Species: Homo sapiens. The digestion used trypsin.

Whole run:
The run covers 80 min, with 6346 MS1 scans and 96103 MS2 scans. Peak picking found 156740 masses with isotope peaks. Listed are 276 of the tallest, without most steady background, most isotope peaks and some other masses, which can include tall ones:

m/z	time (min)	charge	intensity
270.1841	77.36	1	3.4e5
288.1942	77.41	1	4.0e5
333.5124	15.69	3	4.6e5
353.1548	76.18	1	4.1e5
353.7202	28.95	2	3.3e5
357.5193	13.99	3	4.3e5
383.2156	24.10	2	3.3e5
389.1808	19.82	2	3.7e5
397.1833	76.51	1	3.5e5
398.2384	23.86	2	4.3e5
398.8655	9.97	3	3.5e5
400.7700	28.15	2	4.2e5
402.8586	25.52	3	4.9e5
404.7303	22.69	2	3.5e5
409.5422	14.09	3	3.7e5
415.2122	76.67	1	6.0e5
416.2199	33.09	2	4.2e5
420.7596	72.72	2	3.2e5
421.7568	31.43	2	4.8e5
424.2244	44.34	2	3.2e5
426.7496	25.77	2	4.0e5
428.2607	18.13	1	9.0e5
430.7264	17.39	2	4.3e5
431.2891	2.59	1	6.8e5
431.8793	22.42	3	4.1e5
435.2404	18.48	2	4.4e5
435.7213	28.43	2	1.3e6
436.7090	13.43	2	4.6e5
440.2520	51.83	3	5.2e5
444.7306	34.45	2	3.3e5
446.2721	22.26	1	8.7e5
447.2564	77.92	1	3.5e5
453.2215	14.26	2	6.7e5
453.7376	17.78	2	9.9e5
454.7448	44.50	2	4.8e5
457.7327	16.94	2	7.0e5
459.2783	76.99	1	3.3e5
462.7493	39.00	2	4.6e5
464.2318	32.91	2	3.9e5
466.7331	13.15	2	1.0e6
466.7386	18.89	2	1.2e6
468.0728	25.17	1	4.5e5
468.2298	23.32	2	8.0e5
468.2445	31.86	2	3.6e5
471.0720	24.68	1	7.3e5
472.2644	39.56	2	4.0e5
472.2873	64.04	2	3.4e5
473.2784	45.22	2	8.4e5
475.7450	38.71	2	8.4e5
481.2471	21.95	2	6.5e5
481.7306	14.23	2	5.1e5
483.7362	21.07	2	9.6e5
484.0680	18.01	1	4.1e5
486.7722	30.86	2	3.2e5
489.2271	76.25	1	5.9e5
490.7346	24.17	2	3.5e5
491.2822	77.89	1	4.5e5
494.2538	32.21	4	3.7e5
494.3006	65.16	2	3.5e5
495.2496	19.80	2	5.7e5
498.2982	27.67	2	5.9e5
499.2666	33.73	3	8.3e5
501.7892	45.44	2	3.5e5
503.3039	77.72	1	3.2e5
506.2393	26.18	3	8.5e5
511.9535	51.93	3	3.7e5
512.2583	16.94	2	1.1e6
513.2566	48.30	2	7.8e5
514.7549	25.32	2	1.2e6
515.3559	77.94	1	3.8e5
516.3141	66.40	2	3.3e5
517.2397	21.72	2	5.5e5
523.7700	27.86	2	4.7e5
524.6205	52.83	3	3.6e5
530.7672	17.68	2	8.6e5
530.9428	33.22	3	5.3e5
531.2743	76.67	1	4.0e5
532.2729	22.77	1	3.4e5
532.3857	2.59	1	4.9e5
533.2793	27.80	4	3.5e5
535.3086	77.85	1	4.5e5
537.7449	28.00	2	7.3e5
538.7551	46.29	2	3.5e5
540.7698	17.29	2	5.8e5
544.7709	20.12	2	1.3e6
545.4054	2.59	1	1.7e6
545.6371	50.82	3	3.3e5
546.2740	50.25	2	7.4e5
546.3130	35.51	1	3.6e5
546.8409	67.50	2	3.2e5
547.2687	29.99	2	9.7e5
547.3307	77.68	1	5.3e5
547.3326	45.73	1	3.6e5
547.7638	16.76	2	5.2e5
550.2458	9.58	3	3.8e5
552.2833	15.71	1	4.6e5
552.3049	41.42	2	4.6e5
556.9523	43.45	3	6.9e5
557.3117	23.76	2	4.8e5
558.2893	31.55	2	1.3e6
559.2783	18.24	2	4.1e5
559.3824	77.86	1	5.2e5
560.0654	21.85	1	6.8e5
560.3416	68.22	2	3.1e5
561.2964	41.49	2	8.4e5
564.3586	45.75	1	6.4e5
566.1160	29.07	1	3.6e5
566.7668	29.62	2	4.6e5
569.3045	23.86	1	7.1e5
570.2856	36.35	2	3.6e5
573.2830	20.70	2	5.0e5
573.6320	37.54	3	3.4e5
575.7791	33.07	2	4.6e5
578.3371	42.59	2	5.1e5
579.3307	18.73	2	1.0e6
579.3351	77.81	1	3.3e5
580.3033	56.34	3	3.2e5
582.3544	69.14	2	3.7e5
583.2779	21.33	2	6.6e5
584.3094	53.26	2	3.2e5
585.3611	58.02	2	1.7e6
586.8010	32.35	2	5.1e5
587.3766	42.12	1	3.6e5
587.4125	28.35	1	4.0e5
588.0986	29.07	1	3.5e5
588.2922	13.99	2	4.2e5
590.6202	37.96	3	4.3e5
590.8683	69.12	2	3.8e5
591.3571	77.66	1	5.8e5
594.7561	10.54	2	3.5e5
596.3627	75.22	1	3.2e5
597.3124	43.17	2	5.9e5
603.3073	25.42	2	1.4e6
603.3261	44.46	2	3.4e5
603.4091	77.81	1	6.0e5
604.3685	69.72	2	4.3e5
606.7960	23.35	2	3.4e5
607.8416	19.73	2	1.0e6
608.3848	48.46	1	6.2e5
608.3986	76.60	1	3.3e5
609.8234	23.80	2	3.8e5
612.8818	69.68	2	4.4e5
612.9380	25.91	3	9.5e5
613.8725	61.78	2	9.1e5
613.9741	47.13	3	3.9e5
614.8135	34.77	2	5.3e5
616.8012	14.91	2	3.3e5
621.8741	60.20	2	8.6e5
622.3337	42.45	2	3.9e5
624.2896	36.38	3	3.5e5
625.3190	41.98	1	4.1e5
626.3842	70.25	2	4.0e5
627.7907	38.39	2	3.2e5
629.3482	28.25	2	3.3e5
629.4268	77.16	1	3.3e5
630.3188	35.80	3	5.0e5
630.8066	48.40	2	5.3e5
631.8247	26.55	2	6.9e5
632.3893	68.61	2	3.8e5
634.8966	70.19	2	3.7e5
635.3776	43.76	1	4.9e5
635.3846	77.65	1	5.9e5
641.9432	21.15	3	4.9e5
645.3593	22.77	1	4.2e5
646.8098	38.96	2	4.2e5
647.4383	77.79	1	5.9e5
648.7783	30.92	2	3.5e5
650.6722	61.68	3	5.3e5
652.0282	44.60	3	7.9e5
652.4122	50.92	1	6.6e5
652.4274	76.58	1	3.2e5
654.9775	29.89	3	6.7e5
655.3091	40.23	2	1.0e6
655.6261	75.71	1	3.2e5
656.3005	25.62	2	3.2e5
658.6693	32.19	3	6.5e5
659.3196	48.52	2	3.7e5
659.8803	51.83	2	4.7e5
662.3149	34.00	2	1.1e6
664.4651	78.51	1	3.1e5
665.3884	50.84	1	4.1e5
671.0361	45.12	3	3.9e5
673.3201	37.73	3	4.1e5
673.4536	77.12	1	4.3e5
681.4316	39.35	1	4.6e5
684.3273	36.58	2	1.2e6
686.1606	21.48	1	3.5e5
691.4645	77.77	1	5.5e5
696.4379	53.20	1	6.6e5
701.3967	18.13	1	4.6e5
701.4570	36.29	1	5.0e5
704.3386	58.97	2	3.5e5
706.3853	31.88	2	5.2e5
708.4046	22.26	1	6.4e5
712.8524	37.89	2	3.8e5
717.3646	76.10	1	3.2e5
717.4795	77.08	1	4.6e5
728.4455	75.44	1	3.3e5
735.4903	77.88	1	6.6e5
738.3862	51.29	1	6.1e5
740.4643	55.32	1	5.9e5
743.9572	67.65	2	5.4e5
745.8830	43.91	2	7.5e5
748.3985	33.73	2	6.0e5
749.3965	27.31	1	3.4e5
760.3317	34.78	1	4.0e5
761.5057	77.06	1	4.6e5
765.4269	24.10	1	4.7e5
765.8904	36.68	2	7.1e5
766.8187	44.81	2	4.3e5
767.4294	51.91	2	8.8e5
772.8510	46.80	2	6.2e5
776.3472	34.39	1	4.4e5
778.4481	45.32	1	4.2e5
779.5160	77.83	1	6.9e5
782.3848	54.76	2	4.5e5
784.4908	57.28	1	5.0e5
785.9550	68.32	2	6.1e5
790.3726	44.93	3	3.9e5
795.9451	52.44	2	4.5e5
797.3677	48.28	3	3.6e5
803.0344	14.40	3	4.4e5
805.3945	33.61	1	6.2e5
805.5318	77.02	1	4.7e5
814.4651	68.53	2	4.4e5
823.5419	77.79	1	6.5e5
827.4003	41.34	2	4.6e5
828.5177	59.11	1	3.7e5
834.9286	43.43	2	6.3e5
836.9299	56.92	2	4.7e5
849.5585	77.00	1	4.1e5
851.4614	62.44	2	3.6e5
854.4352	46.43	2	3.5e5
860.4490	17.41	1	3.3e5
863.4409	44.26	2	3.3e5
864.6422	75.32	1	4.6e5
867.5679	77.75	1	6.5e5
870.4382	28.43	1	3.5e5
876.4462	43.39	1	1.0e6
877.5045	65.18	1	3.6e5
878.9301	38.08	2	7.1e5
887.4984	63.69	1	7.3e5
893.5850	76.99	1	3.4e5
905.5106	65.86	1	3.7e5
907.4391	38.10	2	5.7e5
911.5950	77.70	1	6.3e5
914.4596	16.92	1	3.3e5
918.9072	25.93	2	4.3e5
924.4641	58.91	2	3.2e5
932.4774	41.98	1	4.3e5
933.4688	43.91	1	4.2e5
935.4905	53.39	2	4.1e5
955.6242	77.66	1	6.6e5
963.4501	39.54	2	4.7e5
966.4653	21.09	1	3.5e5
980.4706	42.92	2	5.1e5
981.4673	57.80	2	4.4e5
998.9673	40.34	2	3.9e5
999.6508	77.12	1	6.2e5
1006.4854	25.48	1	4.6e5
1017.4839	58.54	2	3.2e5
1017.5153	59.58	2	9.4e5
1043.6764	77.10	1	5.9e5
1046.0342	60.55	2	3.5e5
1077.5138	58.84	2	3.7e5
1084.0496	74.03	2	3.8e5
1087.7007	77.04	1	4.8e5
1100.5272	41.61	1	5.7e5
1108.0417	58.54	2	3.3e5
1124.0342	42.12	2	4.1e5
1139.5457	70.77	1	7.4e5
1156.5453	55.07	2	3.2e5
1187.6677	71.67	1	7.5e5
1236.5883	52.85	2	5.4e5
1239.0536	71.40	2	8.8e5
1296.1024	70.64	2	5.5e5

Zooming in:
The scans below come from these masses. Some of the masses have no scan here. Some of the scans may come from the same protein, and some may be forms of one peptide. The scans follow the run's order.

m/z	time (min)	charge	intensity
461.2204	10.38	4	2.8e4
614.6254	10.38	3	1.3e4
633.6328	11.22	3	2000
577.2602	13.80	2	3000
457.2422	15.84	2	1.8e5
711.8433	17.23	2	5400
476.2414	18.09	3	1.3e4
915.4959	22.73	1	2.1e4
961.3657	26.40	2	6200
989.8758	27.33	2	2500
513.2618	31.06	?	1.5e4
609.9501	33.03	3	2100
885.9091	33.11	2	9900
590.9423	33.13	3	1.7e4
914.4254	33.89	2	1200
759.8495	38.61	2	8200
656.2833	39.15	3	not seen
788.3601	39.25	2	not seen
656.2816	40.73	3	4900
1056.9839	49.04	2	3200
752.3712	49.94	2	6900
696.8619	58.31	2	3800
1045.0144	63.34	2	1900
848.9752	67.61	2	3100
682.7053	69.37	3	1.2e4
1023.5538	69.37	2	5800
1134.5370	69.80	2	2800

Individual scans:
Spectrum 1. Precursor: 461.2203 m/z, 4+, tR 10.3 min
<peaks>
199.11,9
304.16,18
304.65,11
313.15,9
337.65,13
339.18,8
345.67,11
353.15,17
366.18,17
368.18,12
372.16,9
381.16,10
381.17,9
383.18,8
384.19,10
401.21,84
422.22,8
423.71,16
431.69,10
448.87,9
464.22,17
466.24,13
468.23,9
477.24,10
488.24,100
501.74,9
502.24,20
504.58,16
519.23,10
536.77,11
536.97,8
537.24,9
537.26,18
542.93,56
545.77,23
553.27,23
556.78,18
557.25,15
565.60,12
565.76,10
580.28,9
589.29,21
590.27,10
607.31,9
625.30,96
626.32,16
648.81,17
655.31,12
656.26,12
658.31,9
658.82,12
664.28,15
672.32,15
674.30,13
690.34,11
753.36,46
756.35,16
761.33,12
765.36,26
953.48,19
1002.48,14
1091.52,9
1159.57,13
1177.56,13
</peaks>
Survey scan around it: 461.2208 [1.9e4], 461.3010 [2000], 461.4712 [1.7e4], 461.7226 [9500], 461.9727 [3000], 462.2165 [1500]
First choice: NTPSQHSHSIQHSPER [0.99]
Source protein: Bcl-2-associated transcription factor 1 (BCLAF1, Q9NYF8)
Identified fragments: 304.16 (y2), 401.21 (y3), 488.24 (y4), 625.30 (y5), 753.36 (y6), 953.48 (y8), 477.24 (y8(2+)), 545.77 (y9(2+)), 1177.56 (y10), 589.29 (y10(2+)), 765.36 (y13(2+)), 383.18 (y13(4+)), 542.93 (y14(3+)), 313.15 (b3), 384.19 (y3-NH3), 607.31 (y5-H2O), 368.18 (y6-H2O(2+)), 536.77 (y9-H2O(2+)), 537.26 (y9-NH3(2+)), 1159.57 (y10-H2O), 580.28 (y10-H2O(2+)), 648.81 (y11-H2O(2+)), 756.35 (y13-H2O(2+)), 199.11 (internal-TP), 353.15 (internal-SQH), 466.24 (internal-HSIQ), 537.24 (internal-PSQHS), 674.30 (internal-PSQHSH)

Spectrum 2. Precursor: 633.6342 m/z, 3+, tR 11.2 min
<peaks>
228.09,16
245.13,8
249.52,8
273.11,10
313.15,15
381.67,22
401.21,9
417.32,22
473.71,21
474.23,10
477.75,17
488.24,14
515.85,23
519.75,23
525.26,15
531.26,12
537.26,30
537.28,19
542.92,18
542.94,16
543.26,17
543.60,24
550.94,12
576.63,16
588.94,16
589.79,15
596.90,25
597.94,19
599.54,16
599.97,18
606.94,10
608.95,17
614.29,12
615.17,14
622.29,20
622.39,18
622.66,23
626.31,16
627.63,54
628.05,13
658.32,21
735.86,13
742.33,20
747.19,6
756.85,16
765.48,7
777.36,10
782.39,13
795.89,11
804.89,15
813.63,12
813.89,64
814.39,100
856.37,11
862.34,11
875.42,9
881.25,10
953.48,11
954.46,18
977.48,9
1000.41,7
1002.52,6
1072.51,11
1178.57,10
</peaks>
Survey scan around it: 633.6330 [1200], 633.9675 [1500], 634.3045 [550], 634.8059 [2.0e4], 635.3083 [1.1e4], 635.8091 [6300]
First choice: [Carbamidomethyl]-NTPSQHSHSIQHSPER [0.35]
Source protein: Bcl-2-associated transcription factor 1 (BCLAF1, Q9NYF8), if the peptide is right
Identified fragments: 401.21 (y3), 488.24 (y4), 313.15 (y5(2+)), 953.48 (y8), 813.89 (y14(2+)), 273.11 (b2), 473.71 (b8(2+)), 1072.51 (y9-H2O), 537.26 (y9-NH3(2+)), 756.85 (y13-NH3(2+)), 804.89 (y14-H2O(2+)), 245.13 (a2), 627.63 (precursor-H2O(3+)), 814.39 (y14(2+)+i)

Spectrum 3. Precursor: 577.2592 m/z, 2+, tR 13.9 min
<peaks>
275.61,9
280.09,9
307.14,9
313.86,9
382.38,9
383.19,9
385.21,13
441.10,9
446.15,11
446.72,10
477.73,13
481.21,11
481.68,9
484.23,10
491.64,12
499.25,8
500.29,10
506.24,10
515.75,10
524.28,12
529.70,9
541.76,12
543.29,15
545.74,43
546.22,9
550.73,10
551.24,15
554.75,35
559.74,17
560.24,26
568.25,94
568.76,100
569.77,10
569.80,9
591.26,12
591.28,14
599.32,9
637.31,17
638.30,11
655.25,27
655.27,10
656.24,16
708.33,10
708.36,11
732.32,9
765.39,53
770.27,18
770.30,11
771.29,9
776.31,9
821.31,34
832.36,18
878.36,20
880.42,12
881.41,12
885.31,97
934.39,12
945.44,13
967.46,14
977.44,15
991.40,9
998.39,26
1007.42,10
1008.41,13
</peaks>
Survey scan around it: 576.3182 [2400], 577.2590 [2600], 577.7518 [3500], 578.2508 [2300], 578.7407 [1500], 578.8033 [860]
First choice: [Carbamidomethyl]-ESDGFREEK [0.60]; alternatively E[Carbamidomethyl]SDGFREEK [0.25]
Source protein: Bcl-2-associated transcription factor 1 (BCLAF1, Q9NYF8)
Identified fragments for the first candidate: 708.36 (y5), 765.39 (y6), 880.42 (y7), 967.46 (y8), 484.23 (y8(2+)), 446.15 (b4), 878.36 (b7), 1007.42 (b8), 543.29 (y4-H2O), 568.25 (precursor-H2O(2+)), 568.76 (precursor-NH3(2+))

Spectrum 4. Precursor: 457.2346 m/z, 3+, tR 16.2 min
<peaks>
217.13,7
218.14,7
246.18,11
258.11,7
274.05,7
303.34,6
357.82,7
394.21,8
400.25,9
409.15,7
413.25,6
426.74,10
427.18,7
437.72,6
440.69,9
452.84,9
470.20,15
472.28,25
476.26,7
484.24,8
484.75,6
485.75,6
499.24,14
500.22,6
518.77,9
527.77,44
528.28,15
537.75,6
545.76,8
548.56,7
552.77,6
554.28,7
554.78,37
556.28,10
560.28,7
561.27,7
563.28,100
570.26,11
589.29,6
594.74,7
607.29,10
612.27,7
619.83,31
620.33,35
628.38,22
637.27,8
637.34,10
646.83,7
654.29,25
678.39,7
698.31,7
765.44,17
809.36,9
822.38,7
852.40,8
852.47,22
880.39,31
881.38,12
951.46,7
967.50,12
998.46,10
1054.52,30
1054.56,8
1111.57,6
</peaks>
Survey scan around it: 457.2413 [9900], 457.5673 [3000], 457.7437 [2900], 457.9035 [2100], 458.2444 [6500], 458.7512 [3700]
First choice: MIASDSHRPEVK [0.99]
Source protein: Bcl-2-associated transcription factor 1 (BCLAF1, Q9NYF8)
Identified fragments: 246.18 (y2), 472.28 (y4), 628.38 (y5), 765.44 (y6), 852.47 (y7), 426.74 (y7(2+)), 967.50 (y8), 1054.52 (y9), 527.77 (y9(2+)), 563.28 (y10(2+)), 619.83 (y11(2+)), 518.77 (y9-H2O(2+)), 554.28 (y10-H2O(2+)), 554.78 (y10-NH3(2+)), 500.22 (b5-H2O), 880.39 (b8-H2O), 881.38 (b8-NH3), 217.13 (a2), 620.33 (y11(2+)+i)

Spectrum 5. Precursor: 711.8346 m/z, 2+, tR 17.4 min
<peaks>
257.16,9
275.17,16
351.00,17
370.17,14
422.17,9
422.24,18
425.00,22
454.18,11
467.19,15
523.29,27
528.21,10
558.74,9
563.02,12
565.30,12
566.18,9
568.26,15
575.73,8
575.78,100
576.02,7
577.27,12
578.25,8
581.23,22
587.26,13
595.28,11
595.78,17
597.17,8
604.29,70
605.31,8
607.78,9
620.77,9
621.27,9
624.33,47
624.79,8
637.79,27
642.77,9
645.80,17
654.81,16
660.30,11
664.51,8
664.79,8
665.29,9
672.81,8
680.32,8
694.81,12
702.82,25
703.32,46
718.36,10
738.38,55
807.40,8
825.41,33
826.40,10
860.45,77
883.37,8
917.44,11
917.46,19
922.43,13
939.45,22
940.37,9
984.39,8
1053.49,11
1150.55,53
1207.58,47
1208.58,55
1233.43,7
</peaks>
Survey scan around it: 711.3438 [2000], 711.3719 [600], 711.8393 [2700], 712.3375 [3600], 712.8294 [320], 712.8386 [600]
First choice: NTGPNNSNTTFQK [0.99]
Source protein: Bcl-2-associated transcription factor 1 (BCLAF1, Q9NYF8)
Identified fragments: 275.17 (y2), 422.24 (y3), 523.29 (y4), 624.33 (y5), 738.38 (y6), 825.41 (y7), 939.45 (y8), 1053.49 (y9), 1150.55 (y10), 575.78 (y10(2+)), 1207.58 (y11), 604.29 (y11(2+)), 654.81 (y12(2+)), 370.17 (b4), 257.16 (y2-H2O), 807.40 (y7-H2O), 922.43 (y8-NH3), 595.28 (y11-H2O(2+)), 595.78 (y11-NH3(2+)), 645.80 (y12-H2O(2+)), 467.19 (b5-NH3), 581.23 (b6-NH3), 883.37 (b9-NH3), 984.39 (b10-NH3), 702.82 (precursor-H2O(2+)), 703.32 (precursor-NH3(2+)), 1208.58 (y11+i)

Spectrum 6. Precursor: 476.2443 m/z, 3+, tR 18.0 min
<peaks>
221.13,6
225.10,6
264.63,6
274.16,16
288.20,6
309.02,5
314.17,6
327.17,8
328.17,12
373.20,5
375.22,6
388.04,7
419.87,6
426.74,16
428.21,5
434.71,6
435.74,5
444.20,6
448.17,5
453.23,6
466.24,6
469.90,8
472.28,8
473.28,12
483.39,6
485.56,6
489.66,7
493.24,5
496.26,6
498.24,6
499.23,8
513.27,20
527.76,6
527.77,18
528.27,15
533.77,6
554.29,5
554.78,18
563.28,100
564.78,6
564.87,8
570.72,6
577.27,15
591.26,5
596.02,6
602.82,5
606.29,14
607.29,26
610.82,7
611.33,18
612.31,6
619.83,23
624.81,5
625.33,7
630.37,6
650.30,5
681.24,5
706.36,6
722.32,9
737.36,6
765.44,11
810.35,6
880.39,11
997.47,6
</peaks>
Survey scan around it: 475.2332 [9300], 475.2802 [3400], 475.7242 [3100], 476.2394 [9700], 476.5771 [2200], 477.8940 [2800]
Against scan 4, the neutral mass is about 57.03 Da heavier. Recurring here: that scan's y4, y6, y7(2+), y9(2+), y10(2+) and y11(2+).
First choice: [Carbamidomethyl]-MIASDSHRPEVK [0.85]
Source protein: Bcl-2-associated transcription factor 1 (BCLAF1, Q9NYF8)
Identified fragments: 375.22 (y3), 472.28 (y4), 765.44 (y6), 426.74 (y7(2+)), 527.76 (y9(2+)), 563.28 (y10(2+)), 619.83 (y11(2+)), 373.20 (b3), 591.26 (b10(2+)), 554.29 (y10-H2O(2+)), 554.78 (y10-NH3(2+)), 610.82 (y11-H2O(2+)), 274.16 (a2)

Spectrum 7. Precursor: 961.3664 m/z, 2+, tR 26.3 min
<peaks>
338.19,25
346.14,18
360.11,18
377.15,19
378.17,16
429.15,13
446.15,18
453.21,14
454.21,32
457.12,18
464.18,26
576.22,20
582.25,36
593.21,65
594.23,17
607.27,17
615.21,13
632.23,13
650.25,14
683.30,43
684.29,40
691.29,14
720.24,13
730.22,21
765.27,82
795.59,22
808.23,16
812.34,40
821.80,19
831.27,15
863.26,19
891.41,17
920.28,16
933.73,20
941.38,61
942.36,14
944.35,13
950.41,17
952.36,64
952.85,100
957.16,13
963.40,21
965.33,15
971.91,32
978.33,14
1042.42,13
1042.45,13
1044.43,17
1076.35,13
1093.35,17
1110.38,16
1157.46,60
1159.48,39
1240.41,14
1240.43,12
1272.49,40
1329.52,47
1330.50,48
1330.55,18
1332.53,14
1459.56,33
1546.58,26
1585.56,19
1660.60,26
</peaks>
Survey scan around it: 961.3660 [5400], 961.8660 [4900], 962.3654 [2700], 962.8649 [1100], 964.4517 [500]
First choice: FNDSEGDDTEETEDYR [0.99]
Source protein: Bcl-2-associated transcription factor 1 (BCLAF1, Q9NYF8)
Identified fragments: 338.19 (y2), 453.21 (y3), 582.25 (y4), 683.30 (y5), 812.34 (y6), 941.38 (y7), 1042.42 (y8), 1157.46 (y9), 1272.49 (y10), 1329.52 (y11), 1660.60 (y14), 377.15 (b3), 464.18 (b4), 593.21 (b5), 650.25 (b6), 765.27 (b7), 1110.38 (b10), 821.80 (y14-H2O(2+)), 360.11 (b3-NH3), 632.23 (b6-H2O), 863.26 (b8-NH3), 1093.35 (b10-NH3), 952.36 (precursor-H2O(2+)), 952.85 (precursor-NH3(2+))

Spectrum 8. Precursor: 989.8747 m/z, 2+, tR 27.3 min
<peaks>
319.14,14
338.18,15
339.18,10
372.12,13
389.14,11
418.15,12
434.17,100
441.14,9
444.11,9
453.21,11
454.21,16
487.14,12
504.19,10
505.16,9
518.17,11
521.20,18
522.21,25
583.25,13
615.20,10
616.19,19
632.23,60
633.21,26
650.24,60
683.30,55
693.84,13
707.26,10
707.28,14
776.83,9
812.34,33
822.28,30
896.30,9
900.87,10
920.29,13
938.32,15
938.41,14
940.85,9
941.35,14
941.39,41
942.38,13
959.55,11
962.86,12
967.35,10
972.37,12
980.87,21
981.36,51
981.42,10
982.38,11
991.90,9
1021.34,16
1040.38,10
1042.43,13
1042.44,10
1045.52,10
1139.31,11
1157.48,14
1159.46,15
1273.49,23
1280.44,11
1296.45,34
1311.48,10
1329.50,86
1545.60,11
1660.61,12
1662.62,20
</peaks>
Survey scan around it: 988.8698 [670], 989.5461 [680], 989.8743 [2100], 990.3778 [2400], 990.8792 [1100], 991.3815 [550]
Relative to scan 7, the neutral mass is about 57.02 Da heavier. Shared peaks include that scan's y3, y5, y6, y7, y8, y9, y11 and y14. Moved by the same mass: that scan's b3 to 434.17, b4 to 521.20, b5 to 650.24, b6 to 707.26, b7 to 822.28.
First choice: [Carbamidomethyl]-FNDSEGDDTEETEDYR [0.75]
Source protein: Bcl-2-associated transcription factor 1 (BCLAF1, Q9NYF8), if the peptide is right
Identified fragments: 338.18 (y2), 453.21 (y3), 683.30 (y5), 812.34 (y6), 941.39 (y7), 1042.43 (y8), 1157.48 (y9), 1329.50 (y11), 1545.60 (y13), 1660.61 (y14), 319.14 (b2), 434.17 (b3), 521.20 (b4), 650.24 (b5), 707.26 (b6), 822.28 (b7), 1296.45 (b11), 1311.48 (y11-H2O), 632.23 (b5-H2O), 633.21 (b5-NH3), 920.29 (b8-NH3), 1021.34 (b9-NH3), 980.87 (precursor-H2O(2+)), 981.36 (precursor-NH3(2+))

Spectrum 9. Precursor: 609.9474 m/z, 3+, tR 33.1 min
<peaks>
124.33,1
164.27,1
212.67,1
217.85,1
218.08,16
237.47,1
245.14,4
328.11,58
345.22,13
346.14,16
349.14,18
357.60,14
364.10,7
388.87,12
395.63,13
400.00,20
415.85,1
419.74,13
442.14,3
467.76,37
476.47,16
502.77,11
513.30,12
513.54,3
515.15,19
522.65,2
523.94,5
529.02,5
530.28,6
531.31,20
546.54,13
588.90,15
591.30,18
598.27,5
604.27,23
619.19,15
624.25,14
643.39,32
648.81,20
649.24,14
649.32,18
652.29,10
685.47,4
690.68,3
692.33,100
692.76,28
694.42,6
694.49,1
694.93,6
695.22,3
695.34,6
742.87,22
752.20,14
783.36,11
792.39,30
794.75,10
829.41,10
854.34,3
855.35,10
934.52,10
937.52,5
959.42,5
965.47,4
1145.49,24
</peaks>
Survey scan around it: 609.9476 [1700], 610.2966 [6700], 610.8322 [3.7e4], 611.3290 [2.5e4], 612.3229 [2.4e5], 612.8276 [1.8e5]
First choice: DETVSDC[Carbamidomethyl]SPH[Carbamidomethyl]IANIGR [0.40]
Source protein: F-actin-capping protein subunit beta (CAPZB, P47756), if the peptide is right
Identified fragments: 345.22 (y3), 643.39 (y6), 934.52 (y8), 467.76 (y8(2+)), 591.30 (y10(2+)), 648.81 (y11(2+)), 692.33 (y12(2+)), 792.39 (y14(2+)), 502.77 (y9-NH3(2+)), 328.11 (b3-H2O), 604.27 (precursor-NH3(3+))

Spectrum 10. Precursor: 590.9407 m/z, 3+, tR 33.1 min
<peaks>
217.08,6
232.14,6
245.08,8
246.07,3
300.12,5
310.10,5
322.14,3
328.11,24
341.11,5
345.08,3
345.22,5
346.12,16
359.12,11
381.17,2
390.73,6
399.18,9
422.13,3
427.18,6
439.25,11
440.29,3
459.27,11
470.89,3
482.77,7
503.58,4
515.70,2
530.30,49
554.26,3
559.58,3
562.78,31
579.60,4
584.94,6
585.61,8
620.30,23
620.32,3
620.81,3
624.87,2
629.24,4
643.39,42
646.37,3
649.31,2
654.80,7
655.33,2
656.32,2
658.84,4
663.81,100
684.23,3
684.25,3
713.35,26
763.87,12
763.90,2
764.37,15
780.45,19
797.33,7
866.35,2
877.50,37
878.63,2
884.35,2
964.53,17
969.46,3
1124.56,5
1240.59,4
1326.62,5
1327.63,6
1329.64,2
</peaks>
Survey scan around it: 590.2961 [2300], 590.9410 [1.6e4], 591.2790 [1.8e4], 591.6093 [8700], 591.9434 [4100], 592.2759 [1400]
First choice: DETVSDC[Carbamidomethyl]SPHIANIGR [0.99]
Source protein: F-actin-capping protein subunit beta (CAPZB, P47756)
Identified fragments: 232.14 (y2), 345.22 (y3), 459.27 (y4), 530.30 (y5), 643.39 (y6), 780.45 (y7), 390.73 (y7(2+)), 877.50 (y8), 439.25 (y8(2+)), 964.53 (y9), 482.77 (y9(2+)), 1124.56 (y10), 562.78 (y10(2+)), 620.30 (y11(2+)), 1326.62 (y12), 663.81 (y12(2+)), 713.35 (y13(2+)), 763.87 (y14(2+)), 245.08 (b2), 346.12 (b3), 554.26 (y10-NH3(2+)), 654.80 (y12-H2O(2+)), 328.11 (b3-H2O), 427.18 (b4-H2O), 629.24 (b6-H2O), 217.08 (a2), 584.94 (precursor-H2O(3+)), 646.37 (internal-PHIANI), 764.37 (y14(2+)+i), 1327.63 (y12+i)

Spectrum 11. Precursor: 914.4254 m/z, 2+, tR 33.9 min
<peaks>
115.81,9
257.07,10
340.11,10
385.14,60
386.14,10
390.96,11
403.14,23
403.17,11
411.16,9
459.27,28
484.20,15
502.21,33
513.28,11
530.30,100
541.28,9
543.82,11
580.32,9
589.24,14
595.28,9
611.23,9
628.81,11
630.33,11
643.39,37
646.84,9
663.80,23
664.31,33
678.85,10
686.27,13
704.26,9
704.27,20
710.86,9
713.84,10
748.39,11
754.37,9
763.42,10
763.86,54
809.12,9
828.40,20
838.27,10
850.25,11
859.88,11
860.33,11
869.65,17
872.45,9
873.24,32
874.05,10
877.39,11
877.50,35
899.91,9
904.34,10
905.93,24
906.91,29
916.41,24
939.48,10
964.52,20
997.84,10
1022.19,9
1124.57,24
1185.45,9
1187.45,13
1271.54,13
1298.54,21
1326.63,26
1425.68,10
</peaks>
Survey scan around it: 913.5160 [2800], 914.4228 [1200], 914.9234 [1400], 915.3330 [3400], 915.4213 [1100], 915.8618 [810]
Relative to scan 10, the neutral mass is about 57.04 Da heavier. Recurring here: that scan's y4, y5, y6, y8, y9, y10, y12 and y14(2+).
First choice: [Carbamidomethyl]-DETVSDC[Carbamidomethyl]SPHIANIGR [0.90]
Source protein: F-actin-capping protein subunit beta (CAPZB, P47756)
Identified fragments: 459.27 (y4), 530.30 (y5), 643.39 (y6), 877.50 (y8), 964.52 (y9), 1124.57 (y10), 1326.63 (y12), 1425.68 (y13), 763.86 (y14(2+)), 828.40 (y15(2+)), 403.14 (b3), 502.21 (b4), 589.24 (b5), 704.27 (b6), 1185.45 (b10), 1298.54 (b11), 513.28 (y5-NH3), 763.42 (y7-NH3), 385.14 (b3-H2O), 484.20 (b4-H2O), 686.27 (b6-H2O)

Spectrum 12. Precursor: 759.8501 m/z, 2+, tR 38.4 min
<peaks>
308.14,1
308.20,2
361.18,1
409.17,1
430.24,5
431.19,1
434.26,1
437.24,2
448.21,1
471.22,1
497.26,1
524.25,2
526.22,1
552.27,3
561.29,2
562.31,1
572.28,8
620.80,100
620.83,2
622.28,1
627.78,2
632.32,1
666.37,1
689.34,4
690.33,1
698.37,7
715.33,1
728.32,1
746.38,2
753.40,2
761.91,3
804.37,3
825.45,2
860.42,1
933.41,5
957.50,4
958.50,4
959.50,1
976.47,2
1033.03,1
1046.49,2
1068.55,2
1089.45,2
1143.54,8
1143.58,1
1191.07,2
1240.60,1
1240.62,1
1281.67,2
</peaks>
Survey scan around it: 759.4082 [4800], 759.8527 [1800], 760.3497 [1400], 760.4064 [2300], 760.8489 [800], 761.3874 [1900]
First choice: YDPPLEDGAMPSAR [0.99]
Source protein: F-actin-capping protein subunit beta (CAPZB, P47756)
Identified fragments: 430.24 (y4), 689.34 (y7), 804.37 (y8), 933.41 (y9), 1046.49 (y10), 1143.54 (y11), 572.28 (y11(2+)), 1240.60 (y12), 620.80 (y12(2+)), 715.33 (b6), 1089.45 (b10), 308.20 (internal-PPL), 437.24 (internal-PPLE), 552.27 (internal-PPLED)

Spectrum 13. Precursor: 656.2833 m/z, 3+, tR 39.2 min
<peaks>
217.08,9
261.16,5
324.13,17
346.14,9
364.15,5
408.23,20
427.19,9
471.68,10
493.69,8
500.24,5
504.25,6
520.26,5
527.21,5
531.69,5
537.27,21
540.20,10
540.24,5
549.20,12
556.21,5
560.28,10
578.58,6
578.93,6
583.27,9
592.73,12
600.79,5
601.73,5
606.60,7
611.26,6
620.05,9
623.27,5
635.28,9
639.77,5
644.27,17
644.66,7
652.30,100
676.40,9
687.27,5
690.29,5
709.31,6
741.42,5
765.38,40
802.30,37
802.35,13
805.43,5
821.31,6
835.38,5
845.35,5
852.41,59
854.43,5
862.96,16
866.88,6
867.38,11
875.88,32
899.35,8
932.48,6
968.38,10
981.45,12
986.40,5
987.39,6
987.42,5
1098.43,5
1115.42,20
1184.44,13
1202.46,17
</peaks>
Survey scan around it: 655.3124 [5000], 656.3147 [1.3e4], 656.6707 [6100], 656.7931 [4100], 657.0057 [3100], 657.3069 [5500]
First choice: DTFE[Carbamidomethyl]HDPSESIDEFNK [0.45]; alternatively DTFEH[Carbamidomethyl]DPSESIDEFNK [0.25]
Source protein: Bcl-2-associated transcription factor 1 (BCLAF1, Q9NYF8), if the peptide is right
Identified fragments for the first candidate: 261.16 (y2), 408.23 (y3), 537.27 (y4), 652.30 (y5), 765.38 (y6), 852.41 (y7), 981.45 (y8), 583.27 (y10(2+)), 709.31 (y12(2+)), 802.35 (y13(2+)), 875.88 (y14(2+)), 364.15 (b3), 687.27 (b5), 802.30 (b6), 899.35 (b7), 986.40 (b8), 493.69 (b8(2+)), 1115.42 (b9), 1202.46 (b10), 601.73 (b10(2+)), 635.28 (y5-NH3), 835.38 (y7-NH3), 866.88 (y14-H2O(2+)), 867.38 (y14-NH3(2+)), 346.14 (b3-H2O), 968.38 (b8-H2O), 549.20 (b9-H2O(2+)), 1184.44 (b10-H2O), 592.73 (b10-H2O(2+)), 324.13 (internal-E[Carbamidomethyl]H)

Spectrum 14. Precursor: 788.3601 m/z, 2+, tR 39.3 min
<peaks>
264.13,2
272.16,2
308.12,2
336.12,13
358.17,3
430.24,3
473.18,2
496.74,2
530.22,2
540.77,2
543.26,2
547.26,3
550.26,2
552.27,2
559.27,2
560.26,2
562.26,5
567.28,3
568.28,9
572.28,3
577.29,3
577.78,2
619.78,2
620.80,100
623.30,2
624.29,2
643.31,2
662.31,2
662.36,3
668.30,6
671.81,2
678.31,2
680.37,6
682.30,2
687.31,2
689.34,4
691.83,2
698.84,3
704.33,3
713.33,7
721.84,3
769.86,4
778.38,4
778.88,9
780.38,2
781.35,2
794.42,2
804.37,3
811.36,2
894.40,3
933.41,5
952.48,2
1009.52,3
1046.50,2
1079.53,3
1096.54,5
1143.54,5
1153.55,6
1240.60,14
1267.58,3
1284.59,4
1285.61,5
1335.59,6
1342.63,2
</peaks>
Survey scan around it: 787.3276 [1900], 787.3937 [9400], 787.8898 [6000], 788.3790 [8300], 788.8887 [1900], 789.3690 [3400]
Compared with scan 12, the neutral mass is about 57.02 Da heavier. The peaks in common include scan 12's y7, y8, y9, y10, y11, y11(2+), y12 and y12(2+).
First choice: [Carbamidomethyl]-YDPPLEDGAMPSAR [0.90]
Source protein: F-actin-capping protein subunit beta (CAPZB, P47756)
Identified fragments: 430.24 (y4), 689.34 (y7), 804.37 (y8), 933.41 (y9), 1046.50 (y10), 1143.54 (y11), 572.28 (y11(2+)), 1240.60 (y12), 620.80 (y12(2+)), 678.31 (y13(2+)), 336.12 (b2), 530.22 (b4), 643.31 (b5), 543.26 (y5-H2O), 308.12 (a2)

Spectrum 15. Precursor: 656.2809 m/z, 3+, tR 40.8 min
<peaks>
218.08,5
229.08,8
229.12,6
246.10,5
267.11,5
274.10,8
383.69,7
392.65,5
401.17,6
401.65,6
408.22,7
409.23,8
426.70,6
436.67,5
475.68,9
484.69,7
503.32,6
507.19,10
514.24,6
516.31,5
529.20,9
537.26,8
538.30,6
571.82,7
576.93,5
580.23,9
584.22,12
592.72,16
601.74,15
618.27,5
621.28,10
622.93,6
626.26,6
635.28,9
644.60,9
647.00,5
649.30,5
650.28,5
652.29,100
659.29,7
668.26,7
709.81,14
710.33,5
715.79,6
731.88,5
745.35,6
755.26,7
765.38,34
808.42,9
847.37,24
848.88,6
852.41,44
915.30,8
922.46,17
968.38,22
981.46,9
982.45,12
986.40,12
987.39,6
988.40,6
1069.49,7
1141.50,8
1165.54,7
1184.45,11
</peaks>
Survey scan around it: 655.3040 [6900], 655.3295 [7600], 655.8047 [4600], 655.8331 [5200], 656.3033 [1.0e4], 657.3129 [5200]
First choice: [Carbamidomethyl]-DTFEHDPSESIDEFNK [0.60]; alternatively D[Carbamidomethyl]TFEHDPSESIDEFNK [0.10]
Source protein: Bcl-2-associated transcription factor 1 (BCLAF1, Q9NYF8), if the peptide is right
Identified fragments for the first candidate: 408.22 (y3), 537.26 (y4), 652.29 (y5), 765.38 (y6), 852.41 (y7), 426.70 (y7(2+)), 981.46 (y8), 1165.54 (y10), 847.37 (y14(2+)), 274.10 (b2), 401.65 (b6(2+)), 986.40 (b8), 601.74 (b10(2+)), 715.79 (b12(2+)), 392.65 (b6-H2O(2+)), 968.38 (b8-H2O), 484.69 (b8-H2O(2+)), 1184.45 (b10-H2O), 592.72 (b10-H2O(2+)), 246.10 (a2), 650.28 (precursor-H2O(3+)), 229.12 (internal-ID), 401.17 (internal-PSES), 529.20 (internal-FEHD)

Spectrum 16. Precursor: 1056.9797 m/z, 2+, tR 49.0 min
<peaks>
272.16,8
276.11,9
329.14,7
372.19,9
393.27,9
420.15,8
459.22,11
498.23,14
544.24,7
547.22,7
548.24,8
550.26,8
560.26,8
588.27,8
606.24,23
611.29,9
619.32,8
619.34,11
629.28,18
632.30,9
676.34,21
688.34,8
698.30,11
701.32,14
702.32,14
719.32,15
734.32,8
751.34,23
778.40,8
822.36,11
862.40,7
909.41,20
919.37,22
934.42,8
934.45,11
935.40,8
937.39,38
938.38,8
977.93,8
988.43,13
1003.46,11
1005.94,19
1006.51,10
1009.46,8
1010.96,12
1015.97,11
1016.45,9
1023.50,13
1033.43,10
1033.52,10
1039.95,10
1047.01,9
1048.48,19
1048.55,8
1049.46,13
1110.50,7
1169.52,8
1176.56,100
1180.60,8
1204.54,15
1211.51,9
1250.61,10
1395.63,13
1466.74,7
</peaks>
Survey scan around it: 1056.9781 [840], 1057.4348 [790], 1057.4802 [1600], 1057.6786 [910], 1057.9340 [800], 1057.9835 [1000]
First choice: SSATSGDIW[Dioxidation]PGLSAYDNSPR [0.40]
Source protein: Bcl-2-associated transcription factor 1 (BCLAF1, Q9NYF8), if the peptide is right
Identified fragments: 588.27 (y5), 751.34 (y6), 822.36 (y7), 909.41 (y8), 1176.56 (y11), 934.42 (y17(2+)), 606.24 (b7), 719.32 (b8), 937.39 (b9), 1204.54 (b12), 734.32 (y6-NH3), 701.32 (b8-H2O), 919.37 (b9-H2O), 1016.45 (b10-H2O), 1048.48 (precursor-NH3(2+)), 544.24 (internal-DIW[Dioxidation]P)

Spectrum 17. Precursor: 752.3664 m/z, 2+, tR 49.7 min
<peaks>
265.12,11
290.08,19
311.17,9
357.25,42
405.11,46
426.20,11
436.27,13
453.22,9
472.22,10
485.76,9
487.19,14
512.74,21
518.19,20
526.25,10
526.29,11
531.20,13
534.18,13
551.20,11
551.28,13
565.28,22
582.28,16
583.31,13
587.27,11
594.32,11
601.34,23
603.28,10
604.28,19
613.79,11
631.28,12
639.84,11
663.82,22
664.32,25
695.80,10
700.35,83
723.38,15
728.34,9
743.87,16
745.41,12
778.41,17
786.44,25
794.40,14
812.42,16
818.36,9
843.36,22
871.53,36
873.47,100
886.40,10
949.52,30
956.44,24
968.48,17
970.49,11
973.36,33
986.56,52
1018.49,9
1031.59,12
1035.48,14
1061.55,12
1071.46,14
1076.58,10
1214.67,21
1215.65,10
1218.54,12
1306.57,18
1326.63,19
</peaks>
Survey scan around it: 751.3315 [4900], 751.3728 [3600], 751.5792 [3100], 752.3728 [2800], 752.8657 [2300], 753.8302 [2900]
First choice: C[Carbamidomethyl]EDLLSSVDQPLK [0.99]
Source protein: F-actin-capping protein subunit beta (CAPZB, P47756)
Identified fragments: 357.25 (y3), 786.44 (y7), 873.47 (y8), 986.56 (y9), 1214.67 (y11), 290.08 (b2), 405.11 (b3), 518.19 (b4), 631.28 (b5), 583.31 (y5-NH3), 886.40 (b8-H2O), 603.28 (a5), 743.87 (precursor-NH3(2+))

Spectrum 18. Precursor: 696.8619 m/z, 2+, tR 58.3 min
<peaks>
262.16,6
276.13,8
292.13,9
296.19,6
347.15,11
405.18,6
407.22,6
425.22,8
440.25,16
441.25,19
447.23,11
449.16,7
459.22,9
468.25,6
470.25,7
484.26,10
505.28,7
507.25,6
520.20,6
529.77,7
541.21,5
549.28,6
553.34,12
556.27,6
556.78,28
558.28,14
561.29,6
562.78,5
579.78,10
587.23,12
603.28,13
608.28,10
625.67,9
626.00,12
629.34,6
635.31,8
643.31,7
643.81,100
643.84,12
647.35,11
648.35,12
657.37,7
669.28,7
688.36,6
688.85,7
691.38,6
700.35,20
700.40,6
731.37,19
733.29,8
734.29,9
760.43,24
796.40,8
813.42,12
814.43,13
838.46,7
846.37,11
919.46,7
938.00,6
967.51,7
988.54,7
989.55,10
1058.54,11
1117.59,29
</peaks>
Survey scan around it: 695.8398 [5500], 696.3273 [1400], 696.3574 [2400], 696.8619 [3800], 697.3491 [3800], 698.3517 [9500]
First choice: FQEDIISIWNK [0.99]
Source protein: Eukaryotic translation initiation factor 4E type 2 (EIF4E2, O60573)
Identified fragments: 447.23 (y3), 647.35 (y5), 760.43 (y6), 988.54 (y8), 1117.59 (y9), 276.13 (b2), 405.18 (b3), 520.20 (b4), 629.34 (y5-H2O), 688.36 (precursor-NH3(2+))

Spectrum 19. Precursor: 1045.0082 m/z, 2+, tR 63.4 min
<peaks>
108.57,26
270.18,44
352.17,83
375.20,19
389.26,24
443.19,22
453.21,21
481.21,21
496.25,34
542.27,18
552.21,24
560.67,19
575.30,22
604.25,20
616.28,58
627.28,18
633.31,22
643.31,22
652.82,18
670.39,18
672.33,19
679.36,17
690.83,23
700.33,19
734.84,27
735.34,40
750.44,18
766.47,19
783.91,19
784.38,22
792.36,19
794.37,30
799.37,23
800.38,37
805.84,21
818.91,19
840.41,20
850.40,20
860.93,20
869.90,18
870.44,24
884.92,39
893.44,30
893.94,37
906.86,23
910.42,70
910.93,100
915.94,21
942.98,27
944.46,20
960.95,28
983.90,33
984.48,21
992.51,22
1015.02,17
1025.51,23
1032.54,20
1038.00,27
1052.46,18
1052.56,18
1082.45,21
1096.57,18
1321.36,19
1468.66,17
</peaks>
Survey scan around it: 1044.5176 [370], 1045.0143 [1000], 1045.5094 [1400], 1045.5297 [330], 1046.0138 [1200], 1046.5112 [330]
First choice: AVVPGPAEHPLQYNYTFW [0.50]
Source protein: Eukaryotic translation initiation factor 4E type 2 (EIF4E2, O60573), if the peptide is right
Identified fragments: 352.17 (y2), 453.21 (y3), 616.28 (y4), 910.42 (y15(2+)), 270.18 (b3), 818.91 (b15(2+)), 942.98 (b17(2+)), 860.93 (b16-NH3(2+)), 910.93 (y15(2+)+i)

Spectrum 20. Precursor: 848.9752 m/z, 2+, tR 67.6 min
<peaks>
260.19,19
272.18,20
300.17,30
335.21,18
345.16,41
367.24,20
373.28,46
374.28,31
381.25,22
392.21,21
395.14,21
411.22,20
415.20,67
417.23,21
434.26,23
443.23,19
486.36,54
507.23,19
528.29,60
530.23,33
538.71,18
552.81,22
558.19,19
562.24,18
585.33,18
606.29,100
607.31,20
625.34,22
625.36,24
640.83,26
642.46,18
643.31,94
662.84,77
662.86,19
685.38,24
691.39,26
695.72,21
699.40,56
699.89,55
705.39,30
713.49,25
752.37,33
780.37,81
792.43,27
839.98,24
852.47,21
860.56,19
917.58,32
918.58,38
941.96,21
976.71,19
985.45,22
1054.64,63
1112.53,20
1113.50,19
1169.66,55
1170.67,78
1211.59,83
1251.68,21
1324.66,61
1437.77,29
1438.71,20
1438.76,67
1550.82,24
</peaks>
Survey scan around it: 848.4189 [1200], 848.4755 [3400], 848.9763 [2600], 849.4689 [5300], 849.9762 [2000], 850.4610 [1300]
First choice: LWDLDHGFAGVILIK [0.99]
Source protein: F-actin-capping protein subunit beta (CAPZB, P47756)
Identified fragments: 260.19 (y2), 373.28 (y3), 486.36 (y4), 642.46 (y6), 713.49 (y7), 860.56 (y8), 917.58 (y9), 1054.64 (y10), 1169.66 (y11), 585.33 (y11(2+)), 699.40 (y13(2+)), 792.43 (y14(2+)), 300.17 (b2), 415.20 (b3), 528.29 (b4), 643.31 (b5), 780.37 (b6), 1112.53 (b10), 1211.59 (b11), 606.29 (b11(2+)), 1324.66 (b12), 662.84 (b12(2+)), 1437.77 (b13), 1550.82 (b14), 752.37 (a6), 839.98 (precursor-H2O(2+)), 530.23 (internal-WDLD), 1170.67 (y11+i)

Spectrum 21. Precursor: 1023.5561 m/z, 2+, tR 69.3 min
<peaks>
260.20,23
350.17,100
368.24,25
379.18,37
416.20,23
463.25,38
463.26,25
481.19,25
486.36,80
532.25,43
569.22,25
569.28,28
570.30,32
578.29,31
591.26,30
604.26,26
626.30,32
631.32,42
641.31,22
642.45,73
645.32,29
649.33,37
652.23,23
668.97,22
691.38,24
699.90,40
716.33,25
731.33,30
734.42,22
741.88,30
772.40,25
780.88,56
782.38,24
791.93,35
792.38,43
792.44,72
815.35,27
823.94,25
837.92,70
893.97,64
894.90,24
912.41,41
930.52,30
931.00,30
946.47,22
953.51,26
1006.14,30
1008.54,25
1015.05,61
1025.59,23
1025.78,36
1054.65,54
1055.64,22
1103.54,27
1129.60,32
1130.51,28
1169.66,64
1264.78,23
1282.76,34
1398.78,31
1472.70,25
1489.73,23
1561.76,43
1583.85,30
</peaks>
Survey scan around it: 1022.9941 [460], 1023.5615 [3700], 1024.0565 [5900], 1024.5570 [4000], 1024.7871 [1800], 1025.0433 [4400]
Relative to scan 20, the neutral mass is about 349.16 Da heavier. Recurring here: that scan's y2, y4, y6, y10, y11 and y14(2+). Moved by the same mass, divided by the ion's charge: that scan's b2 to 649.33 (b5 here), b11(2+) to 780.88 (b14(2+) here).
First choice: SVYLWDLDHGFAGVILIK [0.99]
Source protein: F-actin-capping protein subunit beta (CAPZB, P47756)
Identified fragments: 260.20 (y2), 486.36 (y4), 642.45 (y6), 1054.65 (y10), 1169.66 (y11), 1282.76 (y12), 1583.85 (y14), 792.44 (y14(2+)), 930.52 (y16(2+)), 350.17 (b3), 463.25 (b4), 649.33 (b5), 780.88 (b14(2+)), 893.97 (b16(2+)), 631.32 (b5-H2O), 1015.05 (precursor-NH3(2+))

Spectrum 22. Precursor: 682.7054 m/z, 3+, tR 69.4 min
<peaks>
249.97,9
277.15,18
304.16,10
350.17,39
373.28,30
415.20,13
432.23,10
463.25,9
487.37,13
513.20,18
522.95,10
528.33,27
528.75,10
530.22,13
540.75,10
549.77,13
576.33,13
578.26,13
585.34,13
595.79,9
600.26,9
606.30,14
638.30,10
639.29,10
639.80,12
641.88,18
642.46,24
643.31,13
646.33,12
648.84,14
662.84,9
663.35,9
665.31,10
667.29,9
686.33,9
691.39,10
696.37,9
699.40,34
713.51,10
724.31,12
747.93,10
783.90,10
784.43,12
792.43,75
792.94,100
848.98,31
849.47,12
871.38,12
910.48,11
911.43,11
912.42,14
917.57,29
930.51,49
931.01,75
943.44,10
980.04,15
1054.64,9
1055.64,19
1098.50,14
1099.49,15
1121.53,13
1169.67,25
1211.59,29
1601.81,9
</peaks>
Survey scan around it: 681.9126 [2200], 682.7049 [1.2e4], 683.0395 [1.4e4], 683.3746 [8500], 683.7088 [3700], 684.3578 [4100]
Same neutral mass as scan 21, in a different charge state and at about the same time. Shared peaks include that scan's b3, b4, y6, y10, y11, y14(2+) and y16(2+).
First choice: SVYLWDLDHGFAGVILIK [0.99]
Source protein: F-actin-capping protein subunit beta (CAPZB, P47756)
Identified fragments: 373.28 (y3), 642.46 (y6), 917.57 (y9), 1054.64 (y10), 1169.67 (y11), 585.34 (y11(2+)), 641.88 (y12(2+)), 699.40 (y13(2+)), 792.43 (y14(2+)), 848.98 (y15(2+)), 930.51 (y16(2+)), 980.04 (y17(2+)), 350.17 (b3), 463.25 (b4), 576.33 (y11-H2O(2+)), 415.20 (internal-LWD), 530.22 (internal-WDLD), 578.26 (internal-YLWD), 792.94 (y14(2+)+i), 931.01 (y16(2+)+i)

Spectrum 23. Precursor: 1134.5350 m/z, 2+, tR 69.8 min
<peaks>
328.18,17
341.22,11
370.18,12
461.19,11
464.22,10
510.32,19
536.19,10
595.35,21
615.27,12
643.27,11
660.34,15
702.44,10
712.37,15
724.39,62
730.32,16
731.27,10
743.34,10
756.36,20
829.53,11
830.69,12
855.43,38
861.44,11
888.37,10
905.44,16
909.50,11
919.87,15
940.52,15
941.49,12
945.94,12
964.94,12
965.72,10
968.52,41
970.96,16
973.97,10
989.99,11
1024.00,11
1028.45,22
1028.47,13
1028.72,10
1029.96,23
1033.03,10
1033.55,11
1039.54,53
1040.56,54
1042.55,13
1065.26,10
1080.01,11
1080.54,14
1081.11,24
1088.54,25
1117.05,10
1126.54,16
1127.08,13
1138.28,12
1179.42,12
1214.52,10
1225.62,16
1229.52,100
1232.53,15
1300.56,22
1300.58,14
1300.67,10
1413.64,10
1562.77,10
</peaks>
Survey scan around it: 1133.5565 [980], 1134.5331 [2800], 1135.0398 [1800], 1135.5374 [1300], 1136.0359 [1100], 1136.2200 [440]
First choice: LVDPLGEMLAPSWEEHATC[Carbamidomethyl]L [0.90]
Source protein: Phosphoacetylglucosamine mutase (PGM3, O95394)
Identified fragments: 464.22 (y4), 730.32 (y6), 1229.52 (y10), 615.27 (y10(2+)), 1300.56 (y11), 1413.64 (y12), 970.96 (y17(2+)), 1028.47 (y18(2+)), 328.18 (b3), 595.35 (b6), 724.39 (b7), 855.43 (b8), 968.52 (b9), 1039.54 (b10), 940.52 (a9)

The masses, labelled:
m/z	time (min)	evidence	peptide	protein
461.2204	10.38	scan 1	NTPSQHSHSIQHSPER	BCLAF1
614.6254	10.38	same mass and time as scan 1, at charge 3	NTPSQHSHSIQHSPER	BCLAF1
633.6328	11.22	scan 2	[Carbamidomethyl]-NTPSQHSHSIQHSPER (only a guess)	BCLAF1, if the peptide is right
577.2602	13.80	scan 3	[Carbamidomethyl]-ESDGFREEK (site uncertain)	BCLAF1
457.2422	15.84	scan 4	MIASDSHRPEVK	BCLAF1
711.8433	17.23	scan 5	NTGPNNSNTTFQK	BCLAF1
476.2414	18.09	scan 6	[Carbamidomethyl]-MIASDSHRPEVK	BCLAF1
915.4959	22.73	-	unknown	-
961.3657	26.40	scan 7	FNDSEGDDTEETEDYR	BCLAF1
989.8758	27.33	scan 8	[Carbamidomethyl]-FNDSEGDDTEETEDYR (uncertain)	BCLAF1, if the peptide is right
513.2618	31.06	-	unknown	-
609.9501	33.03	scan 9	DETVSDC[Carbamidomethyl]SPH[Carbamidomethyl]IANIGR (only a guess)	CAPZB, if the peptide is right
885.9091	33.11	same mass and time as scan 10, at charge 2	DETVSDC[Carbamidomethyl]SPHIANIGR	CAPZB
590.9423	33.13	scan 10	DETVSDC[Carbamidomethyl]SPHIANIGR	CAPZB
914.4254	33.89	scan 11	[Carbamidomethyl]-DETVSDC[Carbamidomethyl]SPHIANIGR	CAPZB
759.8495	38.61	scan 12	YDPPLEDGAMPSAR	CAPZB
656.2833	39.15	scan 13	DTFE[Carbamidomethyl]HDPSESIDEFNK (only a guess)	BCLAF1, if the peptide is right
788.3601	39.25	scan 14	[Carbamidomethyl]-YDPPLEDGAMPSAR	CAPZB
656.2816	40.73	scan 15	[Carbamidomethyl]-DTFEHDPSESIDEFNK (uncertain)	BCLAF1, if the peptide is right
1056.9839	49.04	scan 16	SSATSGDIW[Dioxidation]PGLSAYDNSPR (only a guess)	BCLAF1, if the peptide is right
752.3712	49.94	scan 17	C[Carbamidomethyl]EDLLSSVDQPLK	CAPZB
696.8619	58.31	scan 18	FQEDIISIWNK	EIF4E2
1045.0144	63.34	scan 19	AVVPGPAEHPLQYNYTFW (only a guess)	EIF4E2, if the peptide is right
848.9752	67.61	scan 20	LWDLDHGFAGVILIK	CAPZB
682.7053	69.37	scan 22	SVYLWDLDHGFAGVILIK	CAPZB
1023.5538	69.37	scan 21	SVYLWDLDHGFAGVILIK	CAPZB
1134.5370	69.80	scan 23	LVDPLGEMLAPSWEEHATC[Carbamidomethyl]L	PGM3

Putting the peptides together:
- Scans 1, 3, 4, 5, 6 and 7: 5 peptides of Bcl-2-associated transcription factor 1 (BCLAF1, Q9NYF8). These scans cover residues 256-271, 394-409, 449-457, 537-548 and 816-828 of its 920 residues. Scans 2, 8, 13, 15 and 16 may belong here too.
- Scans 10, 11, 12, 14, 17, 20, 21 and 22: 5 peptides of F-actin-capping protein subunit beta (CAPZB, P47756). These scans cover residues 36-48, 79-92, 118-135 and 200-215 of its 272 residues. Scan 9 may belong here too.